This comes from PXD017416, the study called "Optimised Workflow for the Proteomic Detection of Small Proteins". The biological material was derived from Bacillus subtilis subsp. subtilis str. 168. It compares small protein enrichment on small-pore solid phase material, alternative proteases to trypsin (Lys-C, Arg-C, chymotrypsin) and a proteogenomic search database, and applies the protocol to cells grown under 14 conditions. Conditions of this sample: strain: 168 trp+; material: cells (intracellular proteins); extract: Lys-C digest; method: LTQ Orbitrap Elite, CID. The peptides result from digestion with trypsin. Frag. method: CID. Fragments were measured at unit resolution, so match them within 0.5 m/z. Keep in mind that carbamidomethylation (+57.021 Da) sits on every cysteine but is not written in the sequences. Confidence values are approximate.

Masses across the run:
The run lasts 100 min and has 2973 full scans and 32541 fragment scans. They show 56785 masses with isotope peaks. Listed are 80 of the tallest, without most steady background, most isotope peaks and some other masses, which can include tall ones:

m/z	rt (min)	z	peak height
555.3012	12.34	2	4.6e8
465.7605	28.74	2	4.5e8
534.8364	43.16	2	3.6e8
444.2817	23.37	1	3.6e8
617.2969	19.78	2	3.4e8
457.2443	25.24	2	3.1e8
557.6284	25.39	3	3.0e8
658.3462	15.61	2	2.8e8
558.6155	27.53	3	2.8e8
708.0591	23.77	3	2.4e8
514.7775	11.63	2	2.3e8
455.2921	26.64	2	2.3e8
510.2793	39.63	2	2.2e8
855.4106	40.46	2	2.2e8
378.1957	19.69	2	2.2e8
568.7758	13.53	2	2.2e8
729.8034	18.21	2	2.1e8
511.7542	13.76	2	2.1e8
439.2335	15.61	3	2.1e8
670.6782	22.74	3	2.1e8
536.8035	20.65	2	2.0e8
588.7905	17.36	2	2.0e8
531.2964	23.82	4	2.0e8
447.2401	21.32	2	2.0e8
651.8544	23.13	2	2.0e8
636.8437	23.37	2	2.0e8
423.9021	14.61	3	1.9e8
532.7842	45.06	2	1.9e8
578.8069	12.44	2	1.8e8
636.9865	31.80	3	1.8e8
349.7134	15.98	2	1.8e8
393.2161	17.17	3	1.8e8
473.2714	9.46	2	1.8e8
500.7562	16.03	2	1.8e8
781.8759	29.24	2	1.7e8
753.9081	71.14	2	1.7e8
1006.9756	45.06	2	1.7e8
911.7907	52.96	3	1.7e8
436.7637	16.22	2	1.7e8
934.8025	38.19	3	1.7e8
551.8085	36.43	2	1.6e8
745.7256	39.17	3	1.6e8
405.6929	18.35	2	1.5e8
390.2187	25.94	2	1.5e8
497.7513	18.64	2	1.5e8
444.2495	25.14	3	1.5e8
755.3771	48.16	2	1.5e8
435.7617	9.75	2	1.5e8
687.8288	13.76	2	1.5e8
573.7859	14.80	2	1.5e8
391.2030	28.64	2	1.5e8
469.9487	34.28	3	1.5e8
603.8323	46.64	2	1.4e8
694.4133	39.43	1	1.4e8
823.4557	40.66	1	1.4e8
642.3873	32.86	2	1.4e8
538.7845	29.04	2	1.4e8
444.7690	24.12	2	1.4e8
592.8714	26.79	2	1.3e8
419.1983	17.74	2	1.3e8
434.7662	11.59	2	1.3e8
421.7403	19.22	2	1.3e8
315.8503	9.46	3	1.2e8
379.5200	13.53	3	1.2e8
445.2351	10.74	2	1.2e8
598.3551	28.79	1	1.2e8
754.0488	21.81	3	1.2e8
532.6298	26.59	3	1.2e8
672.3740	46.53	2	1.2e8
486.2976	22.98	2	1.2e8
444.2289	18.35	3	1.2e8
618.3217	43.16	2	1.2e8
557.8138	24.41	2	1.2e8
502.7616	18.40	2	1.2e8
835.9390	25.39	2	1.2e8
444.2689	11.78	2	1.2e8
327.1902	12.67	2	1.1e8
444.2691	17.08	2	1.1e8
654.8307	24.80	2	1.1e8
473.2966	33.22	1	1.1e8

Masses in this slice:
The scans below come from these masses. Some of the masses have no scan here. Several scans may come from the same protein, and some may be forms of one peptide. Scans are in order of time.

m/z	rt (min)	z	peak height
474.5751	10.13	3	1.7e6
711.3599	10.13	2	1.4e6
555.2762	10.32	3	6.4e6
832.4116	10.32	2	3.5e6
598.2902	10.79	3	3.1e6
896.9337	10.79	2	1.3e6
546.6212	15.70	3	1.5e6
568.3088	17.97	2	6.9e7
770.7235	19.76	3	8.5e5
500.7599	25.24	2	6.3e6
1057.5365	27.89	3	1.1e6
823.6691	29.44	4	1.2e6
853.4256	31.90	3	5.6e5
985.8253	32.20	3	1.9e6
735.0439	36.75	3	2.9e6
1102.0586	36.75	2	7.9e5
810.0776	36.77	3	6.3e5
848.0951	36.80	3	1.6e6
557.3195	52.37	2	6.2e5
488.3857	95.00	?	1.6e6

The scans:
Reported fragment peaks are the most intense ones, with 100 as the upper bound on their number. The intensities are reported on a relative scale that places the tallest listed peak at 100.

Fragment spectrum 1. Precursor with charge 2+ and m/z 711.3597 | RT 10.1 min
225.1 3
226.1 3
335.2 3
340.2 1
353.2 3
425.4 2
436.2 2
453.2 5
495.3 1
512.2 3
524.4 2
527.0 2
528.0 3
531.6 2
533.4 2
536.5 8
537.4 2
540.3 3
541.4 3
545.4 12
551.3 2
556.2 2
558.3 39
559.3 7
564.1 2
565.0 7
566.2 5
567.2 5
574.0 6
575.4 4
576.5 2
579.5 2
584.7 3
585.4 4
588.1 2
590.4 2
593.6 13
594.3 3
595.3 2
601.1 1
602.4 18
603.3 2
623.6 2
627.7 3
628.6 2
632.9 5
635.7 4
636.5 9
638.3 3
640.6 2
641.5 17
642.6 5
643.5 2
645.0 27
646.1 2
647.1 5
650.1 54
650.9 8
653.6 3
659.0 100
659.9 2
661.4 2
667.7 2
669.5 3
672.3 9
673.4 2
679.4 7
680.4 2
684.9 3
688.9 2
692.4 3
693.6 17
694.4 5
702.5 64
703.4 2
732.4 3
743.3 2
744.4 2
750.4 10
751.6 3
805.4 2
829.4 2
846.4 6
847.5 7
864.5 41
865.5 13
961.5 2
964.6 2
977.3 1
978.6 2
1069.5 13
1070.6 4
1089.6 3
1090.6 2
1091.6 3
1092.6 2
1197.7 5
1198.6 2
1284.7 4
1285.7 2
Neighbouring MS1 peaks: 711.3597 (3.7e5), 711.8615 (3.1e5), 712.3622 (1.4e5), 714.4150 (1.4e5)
Peptide call: HSKPTQANPQGGIS
Confidence: 0.99
Close rivals: none
Source protein: Large ribosomal subunit protein uL24 (rplX, P0CI78)
Ion assignments:
y6	558.3
y7	672.3
y11	1069.5
y12	1197.7
y13	1284.7
b2	225.1
b3	353.2
b5	551.3
b6	679.4
b7	750.4
b8	864.5
b9	961.5
b10	1089.6
b10(2+)	545.4
b12(2+)	602.4
b13(2+)	659.0
y6-H2O	540.3
b3-H2O	335.2
b7-H2O	732.4
b8-H2O	846.4
b8-NH3	847.5
b13-H2O(2+)	650.1
prec-H2O(2+)	702.5
y6 M+1	559.3
y7 M+1	673.4
b6 M+1	680.4
b7 M+1	751.6
b8 M+1	865.5
y11 M+1	1070.6
b10 M+1	1090.6
y12 M+1	1198.6
y13 M+1	1285.7

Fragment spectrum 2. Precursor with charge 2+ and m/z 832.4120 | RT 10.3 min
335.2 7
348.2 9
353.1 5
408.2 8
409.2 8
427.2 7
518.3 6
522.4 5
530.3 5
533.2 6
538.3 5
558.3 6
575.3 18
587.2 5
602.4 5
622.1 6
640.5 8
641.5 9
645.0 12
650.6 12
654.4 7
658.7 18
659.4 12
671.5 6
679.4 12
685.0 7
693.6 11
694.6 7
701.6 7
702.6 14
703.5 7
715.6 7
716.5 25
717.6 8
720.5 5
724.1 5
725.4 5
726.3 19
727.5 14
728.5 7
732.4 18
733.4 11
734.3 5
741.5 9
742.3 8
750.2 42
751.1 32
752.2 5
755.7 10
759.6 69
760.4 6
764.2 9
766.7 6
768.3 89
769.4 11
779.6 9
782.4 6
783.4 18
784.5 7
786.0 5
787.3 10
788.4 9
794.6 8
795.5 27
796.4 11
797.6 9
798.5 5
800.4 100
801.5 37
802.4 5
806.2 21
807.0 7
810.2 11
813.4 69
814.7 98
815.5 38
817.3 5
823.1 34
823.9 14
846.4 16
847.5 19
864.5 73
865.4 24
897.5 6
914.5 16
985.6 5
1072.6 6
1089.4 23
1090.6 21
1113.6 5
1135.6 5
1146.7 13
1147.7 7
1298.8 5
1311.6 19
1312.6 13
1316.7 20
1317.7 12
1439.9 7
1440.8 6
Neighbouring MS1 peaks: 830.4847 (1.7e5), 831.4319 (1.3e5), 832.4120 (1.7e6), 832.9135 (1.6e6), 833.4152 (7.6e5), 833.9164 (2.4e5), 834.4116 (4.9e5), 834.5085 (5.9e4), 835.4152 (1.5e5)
Compared with scan 1, this peptide measures about 242.10 Da heavier. Shared peaks include scan 1's b3, b6, b7, b8 and b10. Moved by the same mass: scan 1's y6 to 800.4 (y8 here), y7 to 914.5 (y9 here), y11 to 1311.6 (y13 here).
Peptide call: HSKPTQANPQGGISNQ
Confidence: 0.99
Close rivals: none
Source protein: Large ribosomal subunit protein uL24 (rplX, P0CI78)
Ion assignments:
y3	348.2
y5	518.3
y6	575.3
y8	800.4
y9	914.5
y11	1113.6
y13	1311.6
y14(2+)	720.5
b3	353.1
b6	679.4
b7	750.2
b8	864.5
b10	1089.4
b11	1146.7
b13	1316.7
b15(2+)	759.6
y6-NH3	558.3
y8-H2O	782.4
y9-NH3	897.5
b3-H2O	335.2
b5-H2O	533.2
b7-H2O	732.4
b8-H2O	846.4
prec-H2O(2+)	823.1
y8 M+1	801.5
b8 M+1	865.4
b11 M+1	1147.7
y13 M+1	1312.6
b13 M+1	1317.7

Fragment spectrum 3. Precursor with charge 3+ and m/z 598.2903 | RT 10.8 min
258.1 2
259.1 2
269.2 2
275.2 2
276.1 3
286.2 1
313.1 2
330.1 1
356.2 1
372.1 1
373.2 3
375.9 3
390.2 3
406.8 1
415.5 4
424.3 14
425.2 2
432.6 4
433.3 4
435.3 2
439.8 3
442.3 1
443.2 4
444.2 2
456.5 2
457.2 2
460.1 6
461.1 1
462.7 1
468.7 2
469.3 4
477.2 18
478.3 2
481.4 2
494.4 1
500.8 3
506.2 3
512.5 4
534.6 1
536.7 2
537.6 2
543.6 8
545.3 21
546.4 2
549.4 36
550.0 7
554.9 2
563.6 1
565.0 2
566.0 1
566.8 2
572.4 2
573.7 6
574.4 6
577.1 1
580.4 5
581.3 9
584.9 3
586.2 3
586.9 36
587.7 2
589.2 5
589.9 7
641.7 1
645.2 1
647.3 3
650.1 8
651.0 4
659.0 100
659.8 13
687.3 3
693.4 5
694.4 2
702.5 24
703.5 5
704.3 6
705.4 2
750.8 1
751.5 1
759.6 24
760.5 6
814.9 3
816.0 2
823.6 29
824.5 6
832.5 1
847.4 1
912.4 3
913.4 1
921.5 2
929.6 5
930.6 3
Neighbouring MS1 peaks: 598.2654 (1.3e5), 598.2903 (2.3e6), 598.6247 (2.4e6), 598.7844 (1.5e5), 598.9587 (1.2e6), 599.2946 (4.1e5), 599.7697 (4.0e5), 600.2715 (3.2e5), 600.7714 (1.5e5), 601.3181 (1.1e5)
Compared with scan 2, this peptide measures about 129.04 Da heavier. Shared peaks include that scan's b15(2+). Moved by the same mass: that scan's y3 to 477.2 (y4 here), y5 to 647.3 (y6 here), y6 to 704.3 (y7 here), y8 to 929.6 (y9 here).
Peptide call: HSKPTQANPQGGISNQE
Confidence: 0.99
Close rivals: none
Source protein: Large ribosomal subunit protein uL24 (rplX, P0CI78)
Ion assignments:
y3	390.2
y4	477.2
y6	647.3
y7	704.3
y9	929.6
b10(2+)	545.3
b13(2+)	659.0
b14(2+)	702.5
b15(2+)	759.6
b16(2+)	823.6
b16(3+)	549.4
y2-H2O	258.1
b13-H2O(2+)	650.1
y4 M+1	478.3
y7 M+1	705.4
y9 M+1	930.6

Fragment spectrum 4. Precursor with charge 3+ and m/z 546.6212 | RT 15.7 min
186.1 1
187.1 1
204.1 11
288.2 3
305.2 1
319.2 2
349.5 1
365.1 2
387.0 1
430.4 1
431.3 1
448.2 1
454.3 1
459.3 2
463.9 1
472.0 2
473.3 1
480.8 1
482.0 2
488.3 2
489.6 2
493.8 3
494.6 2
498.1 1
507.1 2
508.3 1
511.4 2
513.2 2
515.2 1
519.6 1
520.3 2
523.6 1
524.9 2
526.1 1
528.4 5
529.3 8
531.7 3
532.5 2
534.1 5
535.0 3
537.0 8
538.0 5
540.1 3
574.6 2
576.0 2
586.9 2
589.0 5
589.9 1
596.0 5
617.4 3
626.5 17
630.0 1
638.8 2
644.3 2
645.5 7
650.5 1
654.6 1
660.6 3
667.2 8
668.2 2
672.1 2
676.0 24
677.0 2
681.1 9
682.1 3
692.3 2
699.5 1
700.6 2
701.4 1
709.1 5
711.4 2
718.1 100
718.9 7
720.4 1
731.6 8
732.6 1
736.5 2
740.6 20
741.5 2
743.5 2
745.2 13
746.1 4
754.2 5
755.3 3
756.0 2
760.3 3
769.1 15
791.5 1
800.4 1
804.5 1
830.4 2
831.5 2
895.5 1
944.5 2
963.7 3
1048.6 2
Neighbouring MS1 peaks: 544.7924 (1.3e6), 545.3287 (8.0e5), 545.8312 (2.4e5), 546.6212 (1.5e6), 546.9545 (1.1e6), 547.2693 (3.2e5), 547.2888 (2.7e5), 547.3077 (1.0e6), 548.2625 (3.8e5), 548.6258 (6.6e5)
Peptide call: TGEVTRVGYKVEDGK
Confidence: 0.99
Close rivals: none
Source protein: Large ribosomal subunit protein uL24 (rplX, P0CI78)
Ion assignments:
y2	204.1
y11(2+)	626.5
y12(2+)	676.0
y13(2+)	740.6
y14(2+)	769.1
b3	288.2
b7	743.5
b9	963.7
b11(2+)	596.0
b12(2+)	660.6
b13(2+)	718.1
y5-H2O	529.3
y13-H2O(2+)	731.6

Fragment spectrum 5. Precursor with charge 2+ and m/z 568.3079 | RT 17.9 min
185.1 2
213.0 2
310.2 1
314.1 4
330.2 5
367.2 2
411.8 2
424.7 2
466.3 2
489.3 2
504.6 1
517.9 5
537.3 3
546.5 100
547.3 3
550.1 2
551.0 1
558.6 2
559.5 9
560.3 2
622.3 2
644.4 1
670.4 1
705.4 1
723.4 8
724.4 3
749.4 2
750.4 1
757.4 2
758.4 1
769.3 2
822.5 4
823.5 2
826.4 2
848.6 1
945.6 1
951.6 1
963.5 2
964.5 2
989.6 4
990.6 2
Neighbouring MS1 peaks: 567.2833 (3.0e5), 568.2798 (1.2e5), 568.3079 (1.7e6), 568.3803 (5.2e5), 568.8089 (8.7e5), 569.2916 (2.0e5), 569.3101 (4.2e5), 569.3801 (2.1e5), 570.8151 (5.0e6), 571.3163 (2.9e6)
Peptide call: (+26.02)-TGEVTRVGYK
Confidence: 0.80
Close rivals: none
Source protein: Large ribosomal subunit protein uL24 (rplX, P0CI78), if the peptide is right
Ion assignments:
y2	310.2
y3	367.2
y4	466.3
y5	622.3
y6	723.4
y7	822.5
y7(2+)	411.8
b3	314.1
b6	670.4
b8	826.4
b9	989.6
prec-H2O(2+)	559.5
y6 M+1	724.4
y7 M+1	823.5

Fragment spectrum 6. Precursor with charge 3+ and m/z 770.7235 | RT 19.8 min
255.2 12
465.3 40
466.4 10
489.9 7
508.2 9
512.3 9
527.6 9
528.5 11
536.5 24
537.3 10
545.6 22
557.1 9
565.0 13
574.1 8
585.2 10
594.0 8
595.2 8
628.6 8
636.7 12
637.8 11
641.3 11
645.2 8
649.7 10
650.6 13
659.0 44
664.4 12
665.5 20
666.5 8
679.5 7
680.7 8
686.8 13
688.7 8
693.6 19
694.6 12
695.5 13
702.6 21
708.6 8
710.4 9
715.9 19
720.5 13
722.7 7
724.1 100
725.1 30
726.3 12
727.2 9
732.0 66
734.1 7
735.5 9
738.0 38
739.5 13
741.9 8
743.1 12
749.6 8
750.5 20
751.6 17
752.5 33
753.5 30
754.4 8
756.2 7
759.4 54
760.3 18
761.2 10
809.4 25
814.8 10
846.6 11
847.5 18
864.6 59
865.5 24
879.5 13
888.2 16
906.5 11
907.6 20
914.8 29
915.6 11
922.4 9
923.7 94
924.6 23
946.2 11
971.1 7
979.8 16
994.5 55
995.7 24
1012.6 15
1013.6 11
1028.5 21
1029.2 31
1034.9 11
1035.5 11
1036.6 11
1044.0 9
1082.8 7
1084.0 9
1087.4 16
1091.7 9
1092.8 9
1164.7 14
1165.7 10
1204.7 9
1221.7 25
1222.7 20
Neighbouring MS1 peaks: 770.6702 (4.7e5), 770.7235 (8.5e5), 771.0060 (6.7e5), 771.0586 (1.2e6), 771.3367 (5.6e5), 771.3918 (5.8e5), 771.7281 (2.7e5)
Against scan 3, this peptide measures about 517.30 Da heavier. Shared peaks include that scan's b13(2+), b14(2+) and b15(2+). Shifted by that mass: that scan's y3 to 907.6 (y8 here), y4 to 994.5 (y9 here), y6 to 1164.7 (y11 here), y7 to 1221.7 (y12 here).
Peptide call: HSKPTQANPQGGISNQEAPIHV
Confidence: 0.99
Close rivals: none
Source protein: Large ribosomal subunit protein uL24 (rplX, P0CI78)
Ion assignments:
y2	255.2
y4	465.3
y5	536.5
y6	665.5
y8	907.6
y9	994.5
y11	1164.7
y12	1221.7
y14(2+)	724.1
y19(2+)	979.8
y21(2+)	1087.4
b6	679.5
b7	750.5
b8	864.6
b13(2+)	659.0
b14(2+)	702.6
b15(2+)	759.4
b17(2+)	888.2
b18(2+)	923.7
b20(2+)	1028.5
b21(3+)	732.0
b8-NH3	847.5
y4 M+1	466.4
y5 M+1	537.3
y6 M+1	666.5
b8 M+1	865.5
y9 M+1	995.7
y11 M+1	1165.7
y12 M+1	1222.7

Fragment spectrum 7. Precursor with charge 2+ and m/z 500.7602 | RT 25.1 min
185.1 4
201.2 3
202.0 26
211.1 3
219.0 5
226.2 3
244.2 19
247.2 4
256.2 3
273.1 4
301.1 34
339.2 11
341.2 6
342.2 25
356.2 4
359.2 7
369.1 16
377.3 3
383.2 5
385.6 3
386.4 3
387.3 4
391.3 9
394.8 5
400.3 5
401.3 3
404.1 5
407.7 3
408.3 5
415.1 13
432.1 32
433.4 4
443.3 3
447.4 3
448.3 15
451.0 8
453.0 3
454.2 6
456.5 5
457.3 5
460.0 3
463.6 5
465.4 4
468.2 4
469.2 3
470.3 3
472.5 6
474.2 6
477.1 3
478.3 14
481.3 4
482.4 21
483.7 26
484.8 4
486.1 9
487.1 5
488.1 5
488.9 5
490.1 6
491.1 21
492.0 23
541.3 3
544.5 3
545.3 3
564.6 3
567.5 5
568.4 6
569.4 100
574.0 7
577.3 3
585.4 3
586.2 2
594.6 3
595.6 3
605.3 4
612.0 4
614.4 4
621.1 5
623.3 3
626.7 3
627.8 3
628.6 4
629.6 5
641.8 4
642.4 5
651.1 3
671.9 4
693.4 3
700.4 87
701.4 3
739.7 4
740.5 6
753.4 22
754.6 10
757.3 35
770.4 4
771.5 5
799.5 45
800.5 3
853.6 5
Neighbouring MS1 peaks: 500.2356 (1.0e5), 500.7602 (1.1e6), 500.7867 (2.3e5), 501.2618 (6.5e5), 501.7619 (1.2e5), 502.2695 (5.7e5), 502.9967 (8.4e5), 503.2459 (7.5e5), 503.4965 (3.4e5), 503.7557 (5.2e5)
Peptide call: SNVMPLDPK
Confidence: 0.99
Close rivals: none
Source protein: Large ribosomal subunit protein uL24 (rplX, P0CI78)
Ion assignments:
y2	244.2
y3	359.2
y5	569.4
y6	700.4
y7	799.5
b2	202.0
b3	301.1
b4	432.1
b7	757.3
y2-H2O	226.2
y3-H2O	341.2
y4-H2O	454.2
y7-H2O(2+)	391.3
y8-H2O(2+)	448.3
b2-NH3	185.1
prec-H2O(2+)	492.0
y6 M+1	701.4
y7 M+1	800.5

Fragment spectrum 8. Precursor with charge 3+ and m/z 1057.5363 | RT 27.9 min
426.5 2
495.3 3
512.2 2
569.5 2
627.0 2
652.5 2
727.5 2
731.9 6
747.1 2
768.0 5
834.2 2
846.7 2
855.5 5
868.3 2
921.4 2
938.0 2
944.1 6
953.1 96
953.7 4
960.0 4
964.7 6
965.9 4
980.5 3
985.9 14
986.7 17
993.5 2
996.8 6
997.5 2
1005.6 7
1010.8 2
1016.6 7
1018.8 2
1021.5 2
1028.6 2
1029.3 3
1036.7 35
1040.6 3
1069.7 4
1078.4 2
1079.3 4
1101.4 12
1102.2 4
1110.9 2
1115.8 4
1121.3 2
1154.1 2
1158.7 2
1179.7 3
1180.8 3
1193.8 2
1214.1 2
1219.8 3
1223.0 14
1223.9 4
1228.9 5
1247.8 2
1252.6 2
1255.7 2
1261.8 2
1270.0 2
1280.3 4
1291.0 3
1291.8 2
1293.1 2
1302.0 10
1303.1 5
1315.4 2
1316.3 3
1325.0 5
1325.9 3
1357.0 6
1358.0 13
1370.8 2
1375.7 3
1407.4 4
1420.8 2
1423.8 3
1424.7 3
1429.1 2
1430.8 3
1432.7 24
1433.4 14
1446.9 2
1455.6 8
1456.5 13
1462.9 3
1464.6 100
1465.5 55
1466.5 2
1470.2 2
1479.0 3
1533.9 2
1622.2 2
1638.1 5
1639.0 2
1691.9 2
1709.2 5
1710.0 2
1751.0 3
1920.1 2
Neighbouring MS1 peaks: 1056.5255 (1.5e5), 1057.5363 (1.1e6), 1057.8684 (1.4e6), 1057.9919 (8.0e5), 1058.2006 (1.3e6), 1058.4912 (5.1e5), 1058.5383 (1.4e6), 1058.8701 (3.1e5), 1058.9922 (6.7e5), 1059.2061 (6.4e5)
Peptide call: SKPTQANPQGGISNQEAPIHVSNVM(+15.99)PLDPK
Confidence: 0.90
Close rivals: none
Source protein: Large ribosomal subunit protein uL24 (rplX, P0CI78)
Ion assignments:
y9	1016.6
y10	1115.8
y11	1252.6
y13	1462.9
y13(2+)	731.9
y17(2+)	953.1
y18(2+)	996.8
y23(2+)	1223.0
y28(3+)	985.9
b12	1179.7
b19(2+)	960.0
b25(2+)	1302.0
b28(2+)	1464.6
y21-H2O(2+) or y21-NH3(2+)	1101.4

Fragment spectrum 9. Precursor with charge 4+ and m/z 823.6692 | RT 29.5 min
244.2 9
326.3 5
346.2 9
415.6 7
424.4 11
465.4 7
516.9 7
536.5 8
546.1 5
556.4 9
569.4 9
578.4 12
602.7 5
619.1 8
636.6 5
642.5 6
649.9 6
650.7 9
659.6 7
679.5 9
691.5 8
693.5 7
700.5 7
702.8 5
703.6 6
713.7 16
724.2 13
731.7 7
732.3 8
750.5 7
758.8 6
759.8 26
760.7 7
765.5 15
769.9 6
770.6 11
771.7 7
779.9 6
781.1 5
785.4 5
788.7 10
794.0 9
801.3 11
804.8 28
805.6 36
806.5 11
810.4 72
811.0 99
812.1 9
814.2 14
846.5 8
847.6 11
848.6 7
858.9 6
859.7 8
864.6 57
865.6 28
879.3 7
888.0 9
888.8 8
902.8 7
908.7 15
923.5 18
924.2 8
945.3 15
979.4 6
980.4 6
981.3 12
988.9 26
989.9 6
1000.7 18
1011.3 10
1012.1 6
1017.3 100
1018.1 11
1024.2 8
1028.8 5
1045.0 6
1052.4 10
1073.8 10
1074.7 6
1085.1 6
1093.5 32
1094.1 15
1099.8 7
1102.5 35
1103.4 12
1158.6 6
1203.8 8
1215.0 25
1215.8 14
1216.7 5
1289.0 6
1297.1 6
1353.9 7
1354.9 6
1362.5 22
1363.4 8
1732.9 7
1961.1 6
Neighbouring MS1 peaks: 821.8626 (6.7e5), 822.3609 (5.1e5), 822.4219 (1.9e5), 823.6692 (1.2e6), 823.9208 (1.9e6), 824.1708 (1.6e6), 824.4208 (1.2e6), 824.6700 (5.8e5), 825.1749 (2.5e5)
Compared with scan 6, the neutral mass is about 981.50 Da heavier. Recurring here: scan 6's b6, b8, b18(2+) and b20(2+). Shifted by that mass, divided by the ion's charge: that scan's y14(2+) to 1215.0 (y23(2+) here).
Peptide call: HSKPTQANPQGGISNQEAPIHVSNVMPLDPK
Confidence: 0.98
Close rivals: none
Source protein: Large ribosomal subunit protein uL24 (rplX, P0CI78)
Ion assignments:
y2	244.2
y5	569.4
y6	700.5
y9	1000.7
y10	1099.8
y13(2+)	724.2
y17(2+)	945.3
y18(2+)	988.9
y19(2+)	1045.0
y20(2+)	1073.8
y21(2+)	1102.5
y23(2+)	1215.0
y23(3+)	810.4
y30(3+)	1052.4
b6	679.5
b8	864.6
b12	1203.8
b18(2+)	923.5
b20(2+)	1028.8
b23(3+)	794.0
b7-H2O	732.3
b8-H2O	846.5
b15(2+) or y14(2+)	759.8
b17(2+) or y16(2+)	888.0
b26(3+) or y26-H2O(3+)	908.7
b29(3+) or y29-H2O(3+)	1017.3
y21-H2O(2+) or y21-NH3(2+)	1093.5
b26(2+) or y26-H2O(2+)	1362.5
b8 M+1	865.6

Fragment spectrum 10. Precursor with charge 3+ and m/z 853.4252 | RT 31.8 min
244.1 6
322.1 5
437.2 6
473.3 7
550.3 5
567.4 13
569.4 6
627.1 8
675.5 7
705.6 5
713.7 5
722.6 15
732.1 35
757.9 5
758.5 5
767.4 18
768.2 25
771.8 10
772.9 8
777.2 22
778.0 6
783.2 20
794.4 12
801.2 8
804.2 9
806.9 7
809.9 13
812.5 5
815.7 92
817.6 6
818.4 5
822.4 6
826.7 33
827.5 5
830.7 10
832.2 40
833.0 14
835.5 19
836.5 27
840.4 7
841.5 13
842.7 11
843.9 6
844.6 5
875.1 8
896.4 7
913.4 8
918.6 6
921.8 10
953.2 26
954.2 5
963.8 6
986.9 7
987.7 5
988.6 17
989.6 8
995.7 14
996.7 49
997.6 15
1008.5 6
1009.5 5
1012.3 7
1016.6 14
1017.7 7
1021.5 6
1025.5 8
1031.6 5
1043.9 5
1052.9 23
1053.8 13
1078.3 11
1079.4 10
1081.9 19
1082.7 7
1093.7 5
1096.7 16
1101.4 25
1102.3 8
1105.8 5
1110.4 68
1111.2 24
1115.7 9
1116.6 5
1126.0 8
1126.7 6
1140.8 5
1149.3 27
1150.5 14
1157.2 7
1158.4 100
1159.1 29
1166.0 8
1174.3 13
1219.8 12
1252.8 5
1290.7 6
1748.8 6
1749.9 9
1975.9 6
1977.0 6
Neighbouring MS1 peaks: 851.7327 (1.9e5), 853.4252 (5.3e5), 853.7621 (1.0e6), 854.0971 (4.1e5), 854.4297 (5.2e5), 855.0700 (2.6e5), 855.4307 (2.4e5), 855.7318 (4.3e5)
Compared with scan 8, this peptide measures about 612.33 Da lighter. The peaks in common include scan 8's y9, y10, y11, y13(2+), y17(2+) and y18(2+). Shifted by that mass, divided by the ion's charge: that scan's b12 to 567.4 (b6 here), b25(2+) to 995.7 (b19(2+) here), b28(2+) to 1158.4 (b22(2+) here).
Peptide call: NPQGGISNQEAPIHVSNVM(+15.99)PLDPK
Confidence: 0.99
Close rivals: none
Source protein: Large ribosomal subunit protein uL24 (rplX, P0CI78)
Ion assignments:
y5	569.4
y9	1016.6
y10	1115.7
y11	1252.8
y11(2+)	627.1
y13(2+)	732.1
y14(2+)	767.4
y15(2+)	832.2
y17(2+)	953.2
y18(2+)	996.7
y20(2+)	1081.9
y21(2+)	1110.4
y22(2+)	1174.3
b6	567.4
b10	1025.5
b11	1096.7
b14(2+)	722.6
b15(2+)	771.8
b19(2+)	995.7
b22(2+)	1158.4
b10-NH3	1008.5
b18-H2O(2+)	913.4
b22-H2O(2+)	1149.3
y7 or b16(2+)	815.7
b10-NH3 M+1	1009.5
y9 M+1	1017.7
y10 M+1	1116.6

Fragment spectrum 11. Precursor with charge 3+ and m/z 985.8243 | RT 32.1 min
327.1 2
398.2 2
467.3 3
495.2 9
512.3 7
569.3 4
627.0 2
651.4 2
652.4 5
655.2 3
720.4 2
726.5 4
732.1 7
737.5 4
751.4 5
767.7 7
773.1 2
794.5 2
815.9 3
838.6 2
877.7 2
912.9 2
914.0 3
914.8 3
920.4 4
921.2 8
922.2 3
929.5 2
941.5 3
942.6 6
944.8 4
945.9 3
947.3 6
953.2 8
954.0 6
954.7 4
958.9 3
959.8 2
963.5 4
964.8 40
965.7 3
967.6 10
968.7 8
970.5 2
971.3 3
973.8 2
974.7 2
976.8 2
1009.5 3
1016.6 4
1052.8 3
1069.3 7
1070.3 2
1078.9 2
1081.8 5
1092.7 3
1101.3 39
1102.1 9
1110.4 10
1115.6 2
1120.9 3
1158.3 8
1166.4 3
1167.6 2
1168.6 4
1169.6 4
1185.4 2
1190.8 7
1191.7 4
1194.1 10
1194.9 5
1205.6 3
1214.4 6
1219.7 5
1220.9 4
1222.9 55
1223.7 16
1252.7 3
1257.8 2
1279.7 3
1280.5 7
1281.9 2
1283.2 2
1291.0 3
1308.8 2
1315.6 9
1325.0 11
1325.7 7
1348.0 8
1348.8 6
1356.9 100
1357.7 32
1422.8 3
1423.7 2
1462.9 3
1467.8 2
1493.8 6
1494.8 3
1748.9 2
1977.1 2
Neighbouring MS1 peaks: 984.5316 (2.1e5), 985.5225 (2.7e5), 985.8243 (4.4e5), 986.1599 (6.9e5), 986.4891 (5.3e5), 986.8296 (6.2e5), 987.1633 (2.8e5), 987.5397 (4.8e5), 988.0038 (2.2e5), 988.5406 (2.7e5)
Compared with scan 8, the neutral mass is about 215.14 Da lighter. Shared peaks include that scan's y9, y10, y11, y13, y17(2+) and y23(2+). Shifted by that mass, divided by the ion's charge: scan 8's b12 to 964.8 (b10 here), b25(2+) to 1194.1 (b23(2+) here), b28(2+) to 1356.9 (b26(2+) here).
Peptide call: PTQANPQGGISNQEAPIHVSNVM(+15.99)PLDPK
Confidence: 0.99
Close rivals: none
Source protein: Large ribosomal subunit protein uL24 (rplX, P0CI78)
Ion assignments:
y5	569.3
y8	929.5
y9	1016.6
y10	1115.6
y11	1252.7
y13	1462.9
y14(2+)	767.7
y17(2+)	953.2
y21(2+)	1110.4
y23(2+)	1222.9
y24(2+)	1279.7
y25(2+)	1315.6
b3	327.1
b4	398.2
b5	512.3
b7	737.5
b8	794.5
b10	964.8
b14	1422.8
b15	1493.8
b19(2+)	970.5
b23(2+)	1194.1
b26(2+)	1356.9
y21-H2O(2+)	1101.3
b5-NH3	495.2
b10 M+1	965.7
b14 M+1	1423.7
b15 M+1	1494.8

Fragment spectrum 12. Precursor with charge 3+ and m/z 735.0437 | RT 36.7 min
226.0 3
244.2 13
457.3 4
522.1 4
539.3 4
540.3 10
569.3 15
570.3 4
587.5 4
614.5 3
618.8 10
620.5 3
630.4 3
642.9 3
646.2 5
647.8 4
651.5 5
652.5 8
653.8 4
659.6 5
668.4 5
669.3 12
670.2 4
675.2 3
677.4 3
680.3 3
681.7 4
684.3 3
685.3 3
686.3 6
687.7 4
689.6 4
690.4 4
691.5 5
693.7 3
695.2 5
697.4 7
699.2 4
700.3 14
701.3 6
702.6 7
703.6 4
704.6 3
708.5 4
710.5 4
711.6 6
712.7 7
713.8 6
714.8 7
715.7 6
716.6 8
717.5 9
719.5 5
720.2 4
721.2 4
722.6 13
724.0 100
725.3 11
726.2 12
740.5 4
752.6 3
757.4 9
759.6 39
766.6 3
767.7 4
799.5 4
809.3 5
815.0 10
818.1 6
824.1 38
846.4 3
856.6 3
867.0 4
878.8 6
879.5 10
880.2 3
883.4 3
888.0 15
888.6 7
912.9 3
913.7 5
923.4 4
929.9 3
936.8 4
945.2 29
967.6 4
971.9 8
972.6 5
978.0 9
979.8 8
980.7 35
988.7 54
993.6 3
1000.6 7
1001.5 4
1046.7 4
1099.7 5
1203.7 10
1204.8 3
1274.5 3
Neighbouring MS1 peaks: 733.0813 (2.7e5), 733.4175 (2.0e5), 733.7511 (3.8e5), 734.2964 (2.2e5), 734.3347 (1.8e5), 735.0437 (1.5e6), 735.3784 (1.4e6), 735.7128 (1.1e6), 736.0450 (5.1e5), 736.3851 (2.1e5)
Against scan 9, the neutral mass is about 1088.54 Da lighter. Recurring here: scan 9's y2, y5, y6, y9, y10, y13(2+), y17(2+) and y18(2+).
Peptide call: GGISNQEAPIHVSNVMPLDPK
Confidence: 0.99
Close rivals: none
Source protein: Large ribosomal subunit protein uL24 (rplX, P0CI78)
Ion assignments:
y2	244.2
y5	569.3
y6	700.3
y7	799.5
y9	1000.6
y10	1099.7
y11(2+)	618.8
y13(2+)	724.0
y14(2+)	759.6
y15(2+)	824.1
y16(2+)	888.0
y17(2+)	945.2
y18(2+)	988.7
b7	686.3
b8	757.4
b12	1203.7
b19(2+)	980.7
y15-H2O(2+)	815.0
b6-H2O	539.3
b6-NH3	540.3
b7-NH3	669.3
y5 M+1	570.3
b7-NH3 M+1	670.2
y6 M+1	701.3
y9 M+1	1001.5
b12 M+1	1204.8

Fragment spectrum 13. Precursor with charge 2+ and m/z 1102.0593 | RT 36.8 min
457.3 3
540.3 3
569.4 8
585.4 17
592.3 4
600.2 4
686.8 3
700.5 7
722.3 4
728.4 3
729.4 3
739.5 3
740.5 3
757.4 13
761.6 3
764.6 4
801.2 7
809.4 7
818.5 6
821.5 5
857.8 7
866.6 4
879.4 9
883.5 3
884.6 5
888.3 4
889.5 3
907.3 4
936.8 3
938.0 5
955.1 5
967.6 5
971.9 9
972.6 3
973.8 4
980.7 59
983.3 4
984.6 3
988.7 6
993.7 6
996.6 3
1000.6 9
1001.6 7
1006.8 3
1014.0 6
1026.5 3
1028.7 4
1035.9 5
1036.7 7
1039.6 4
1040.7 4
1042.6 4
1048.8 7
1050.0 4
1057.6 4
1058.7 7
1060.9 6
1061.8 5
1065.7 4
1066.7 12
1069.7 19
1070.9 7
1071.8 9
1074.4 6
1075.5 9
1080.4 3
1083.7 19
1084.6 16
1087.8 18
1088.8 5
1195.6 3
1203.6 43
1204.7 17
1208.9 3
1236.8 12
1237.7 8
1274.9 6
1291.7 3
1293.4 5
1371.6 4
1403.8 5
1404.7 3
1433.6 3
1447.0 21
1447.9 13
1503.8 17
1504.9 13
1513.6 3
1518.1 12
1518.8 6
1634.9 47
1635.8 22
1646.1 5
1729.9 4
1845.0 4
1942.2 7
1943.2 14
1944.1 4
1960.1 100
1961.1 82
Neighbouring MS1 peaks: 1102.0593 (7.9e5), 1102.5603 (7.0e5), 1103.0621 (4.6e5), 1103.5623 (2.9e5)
The same neutral mass as scan 12, at another charge and at about the same time. The peaks in common include that scan's b8, b12, b19(2+), y5, y6, y9 and y18(2+).
Peptide call: GGISNQEAPIHVSNVMPLDPK
Confidence: 0.98
Close rivals: none
Source protein: Large ribosomal subunit protein uL24 (rplX, P0CI78)
Ion assignments:
y5	569.4
y6	700.5
y9	1000.6
y11	1236.8
y13	1447.0
y14	1518.1
y18(2+)	988.7
b8	757.4
b10	967.6
b12	1203.6
b15	1503.8
b16	1634.9
b18	1845.0
b19	1960.1
b19(2+)	980.7
b6-NH3	540.3
b8-H2O	739.5
b11-NH3	1087.8
b19-H2O	1942.2
b19-NH3	1943.2
a8	729.4
y9 M+1	1001.6
b11-NH3 M+1	1088.8
b12 M+1	1204.7
y11 M+1	1237.7
y13 M+1	1447.9
b15 M+1	1504.9
b16 M+1	1635.8
b19-NH3 M+1	1944.1
b19 M+1	1961.1

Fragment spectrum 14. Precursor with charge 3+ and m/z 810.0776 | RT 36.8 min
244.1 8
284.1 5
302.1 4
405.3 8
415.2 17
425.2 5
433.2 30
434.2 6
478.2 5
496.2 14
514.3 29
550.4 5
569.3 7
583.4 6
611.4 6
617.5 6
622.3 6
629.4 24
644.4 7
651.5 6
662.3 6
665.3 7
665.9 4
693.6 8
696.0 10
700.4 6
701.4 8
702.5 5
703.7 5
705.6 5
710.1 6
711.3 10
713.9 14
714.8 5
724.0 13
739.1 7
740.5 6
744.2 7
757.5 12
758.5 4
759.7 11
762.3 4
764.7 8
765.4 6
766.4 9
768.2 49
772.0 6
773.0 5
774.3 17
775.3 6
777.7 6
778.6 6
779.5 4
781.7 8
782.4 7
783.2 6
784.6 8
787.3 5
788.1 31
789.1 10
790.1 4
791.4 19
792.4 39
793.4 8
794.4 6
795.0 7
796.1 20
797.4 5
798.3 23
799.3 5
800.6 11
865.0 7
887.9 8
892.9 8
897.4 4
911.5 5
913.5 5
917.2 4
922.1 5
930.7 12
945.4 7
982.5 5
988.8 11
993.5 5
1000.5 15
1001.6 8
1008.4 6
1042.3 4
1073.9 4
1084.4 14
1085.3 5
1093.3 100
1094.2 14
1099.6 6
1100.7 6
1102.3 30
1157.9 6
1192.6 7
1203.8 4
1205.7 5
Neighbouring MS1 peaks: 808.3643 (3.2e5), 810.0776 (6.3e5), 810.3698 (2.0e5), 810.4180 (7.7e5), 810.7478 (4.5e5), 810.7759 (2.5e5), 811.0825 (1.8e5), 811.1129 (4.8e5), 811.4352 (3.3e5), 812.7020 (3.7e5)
Relative to scan 12, the neutral mass is about 225.10 Da heavier. Shared peaks include that scan's y5, y6, y9, y10, y13(2+), y14(2+), y16(2+) and y18(2+). Shifted by that mass, divided by the ion's charge: that scan's b7 to 911.5 (b9 here), b19(2+) to 1093.3 (b21(2+) here).
Peptide call: PQGGISNQEAPIHVSNVMPLDPK
Confidence: 0.99
Close rivals: none
Source protein: Large ribosomal subunit protein uL24 (rplX, P0CI78)
Ion assignments:
y2	244.1
y5	569.3
y6	700.4
y8	913.5
y9	1000.5
y10	1099.6
y13(2+)	724.0
y14(2+)	759.7
y16(2+)	887.9
y18(2+)	988.8
y21(2+)	1102.3
b9	911.5
b12	1192.6
b18(2+)	930.7
b21(2+)	1093.3
y9 M+1	1001.6

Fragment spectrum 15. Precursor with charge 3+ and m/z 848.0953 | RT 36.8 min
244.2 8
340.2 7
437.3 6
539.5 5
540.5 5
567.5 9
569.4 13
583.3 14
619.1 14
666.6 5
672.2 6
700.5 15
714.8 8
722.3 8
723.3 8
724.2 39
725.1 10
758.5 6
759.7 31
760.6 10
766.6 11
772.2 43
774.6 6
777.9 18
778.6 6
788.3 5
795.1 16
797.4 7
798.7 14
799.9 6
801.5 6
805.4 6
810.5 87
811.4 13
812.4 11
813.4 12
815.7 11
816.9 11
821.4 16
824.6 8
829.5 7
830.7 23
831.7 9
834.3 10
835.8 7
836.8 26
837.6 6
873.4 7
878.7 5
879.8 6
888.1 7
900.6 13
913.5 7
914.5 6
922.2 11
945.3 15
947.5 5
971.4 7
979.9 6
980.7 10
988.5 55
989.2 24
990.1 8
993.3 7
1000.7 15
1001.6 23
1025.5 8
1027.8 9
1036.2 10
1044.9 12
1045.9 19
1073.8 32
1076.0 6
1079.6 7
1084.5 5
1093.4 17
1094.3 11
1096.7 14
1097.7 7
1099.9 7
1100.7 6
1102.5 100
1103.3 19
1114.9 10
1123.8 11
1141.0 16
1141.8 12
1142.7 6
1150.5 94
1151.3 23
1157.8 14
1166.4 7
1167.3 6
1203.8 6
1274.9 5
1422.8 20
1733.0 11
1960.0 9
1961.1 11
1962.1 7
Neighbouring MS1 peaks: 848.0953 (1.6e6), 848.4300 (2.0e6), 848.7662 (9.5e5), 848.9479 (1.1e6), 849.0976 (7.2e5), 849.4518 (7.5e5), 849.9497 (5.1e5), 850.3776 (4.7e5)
Compared with scan 10, the neutral mass is about 15.99 Da lighter. Shared peaks include scan 10's b6, b10, b11, b14(2+), b15(2+) and y5. Moved by the same mass, divided by the ion's charge: scan 10's b22(2+) to 1150.5, y9 to 1000.7, y11(2+) to 619.1, y13(2+) to 724.2, y14(2+) to 759.7.
Peptide call: NPQGGISNQEAPIHVSNVMPLDPK
Confidence: 0.99
Close rivals: none
Source protein: Large ribosomal subunit protein uL24 (rplX, P0CI78)
Ion assignments:
y2	244.2
y5	569.4
y6	700.5
y8	913.5
y9	1000.7
y11(2+)	619.1
y13(2+)	724.2
y14(2+)	759.7
y16(2+)	888.1
y17(2+)	945.3
y18(2+)	988.5
y19(2+)	1044.9
y20(2+)	1073.8
y21(2+)	1102.5
y22(3+)	777.9
y23(3+)	810.5
b3	340.2
b6	567.5
b10	1025.5
b11	1096.7
b14(2+)	722.3
b15(2+)	772.2
b16(2+)	815.7
b18(2+)	922.2
b22(2+)	1150.5
b5-NH3	437.3
b22-H2O(2+)	1141.0
b20(2+) or y19-H2O(2+)	1036.2
b11 M+1	1097.7

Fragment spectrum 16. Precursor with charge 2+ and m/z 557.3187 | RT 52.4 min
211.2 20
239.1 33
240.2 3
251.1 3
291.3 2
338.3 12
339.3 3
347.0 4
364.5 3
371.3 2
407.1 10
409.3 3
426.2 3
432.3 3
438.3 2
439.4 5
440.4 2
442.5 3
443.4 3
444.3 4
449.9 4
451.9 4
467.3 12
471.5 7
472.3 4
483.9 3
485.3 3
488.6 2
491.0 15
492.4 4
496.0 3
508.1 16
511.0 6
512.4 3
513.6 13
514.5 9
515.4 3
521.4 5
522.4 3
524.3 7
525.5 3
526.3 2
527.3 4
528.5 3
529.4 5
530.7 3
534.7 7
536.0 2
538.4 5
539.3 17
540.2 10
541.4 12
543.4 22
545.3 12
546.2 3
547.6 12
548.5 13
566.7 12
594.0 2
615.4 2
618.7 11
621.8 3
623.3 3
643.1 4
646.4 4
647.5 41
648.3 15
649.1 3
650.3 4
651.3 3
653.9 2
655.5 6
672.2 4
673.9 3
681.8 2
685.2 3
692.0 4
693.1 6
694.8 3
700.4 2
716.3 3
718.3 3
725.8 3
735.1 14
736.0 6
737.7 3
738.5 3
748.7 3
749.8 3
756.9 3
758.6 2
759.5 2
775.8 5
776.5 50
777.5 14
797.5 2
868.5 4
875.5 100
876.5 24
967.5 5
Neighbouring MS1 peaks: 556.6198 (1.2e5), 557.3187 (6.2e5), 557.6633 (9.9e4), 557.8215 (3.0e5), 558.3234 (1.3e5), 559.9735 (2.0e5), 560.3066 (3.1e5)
Peptide call: (+26.02)-VLVEGVNMVK
Confidence: 0.85
Close rivals: none
Source protein: Large ribosomal subunit protein uL24 (rplX, P0CI78)
Ion assignments:
y6	647.5
y7	776.5
y8	875.5
b2	239.1
b3	338.3
b4	467.3
b5	524.3
b6	623.3
b8	868.5
b9	967.5
a2	211.2
a4	439.4
prec-H2O(2+)	548.5
b5 M+1	525.5
y7 M+1	777.5
y8 M+1	876.5

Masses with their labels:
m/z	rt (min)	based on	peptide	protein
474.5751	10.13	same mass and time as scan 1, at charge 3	HSKPTQANPQGGIS	rplX
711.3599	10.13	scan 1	HSKPTQANPQGGIS	rplX
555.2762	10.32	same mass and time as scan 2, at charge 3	HSKPTQANPQGGISNQ	rplX
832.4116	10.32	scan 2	HSKPTQANPQGGISNQ	rplX
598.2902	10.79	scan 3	HSKPTQANPQGGISNQE	rplX
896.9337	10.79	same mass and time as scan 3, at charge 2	HSKPTQANPQGGISNQE	rplX
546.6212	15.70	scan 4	TGEVTRVGYKVEDGK	rplX
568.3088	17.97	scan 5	(+26.02)-TGEVTRVGYK (uncertain)	rplX, if the peptide is right
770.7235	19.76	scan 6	HSKPTQANPQGGISNQEAPIHV	rplX
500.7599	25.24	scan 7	SNVMPLDPK	rplX
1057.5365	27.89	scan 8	SKPTQANPQGGISNQEAPIHVSNVM(+15.99)PLDPK	rplX
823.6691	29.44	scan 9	HSKPTQANPQGGISNQEAPIHVSNVMPLDPK	rplX
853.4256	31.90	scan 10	NPQGGISNQEAPIHVSNVM(+15.99)PLDPK	rplX
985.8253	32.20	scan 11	PTQANPQGGISNQEAPIHVSNVM(+15.99)PLDPK	rplX
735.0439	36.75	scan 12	GGISNQEAPIHVSNVMPLDPK	rplX
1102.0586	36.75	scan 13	GGISNQEAPIHVSNVMPLDPK	rplX
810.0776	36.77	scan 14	PQGGISNQEAPIHVSNVMPLDPK	rplX
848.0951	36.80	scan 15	NPQGGISNQEAPIHVSNVMPLDPK	rplX
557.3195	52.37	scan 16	(+26.02)-VLVEGVNMVK	rplX
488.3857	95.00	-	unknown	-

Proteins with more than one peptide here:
- Scans 1, 2, 3, 4, 6, 7, 8, 9, 10, 11, 12, 13, 14, 15 and 16: 13 peptides of Large ribosomal subunit protein uL24 (rplX, P0CI78). These scans cover residues 33-42 and 44-89 of its 103 residues. Scan 5 may belong here too.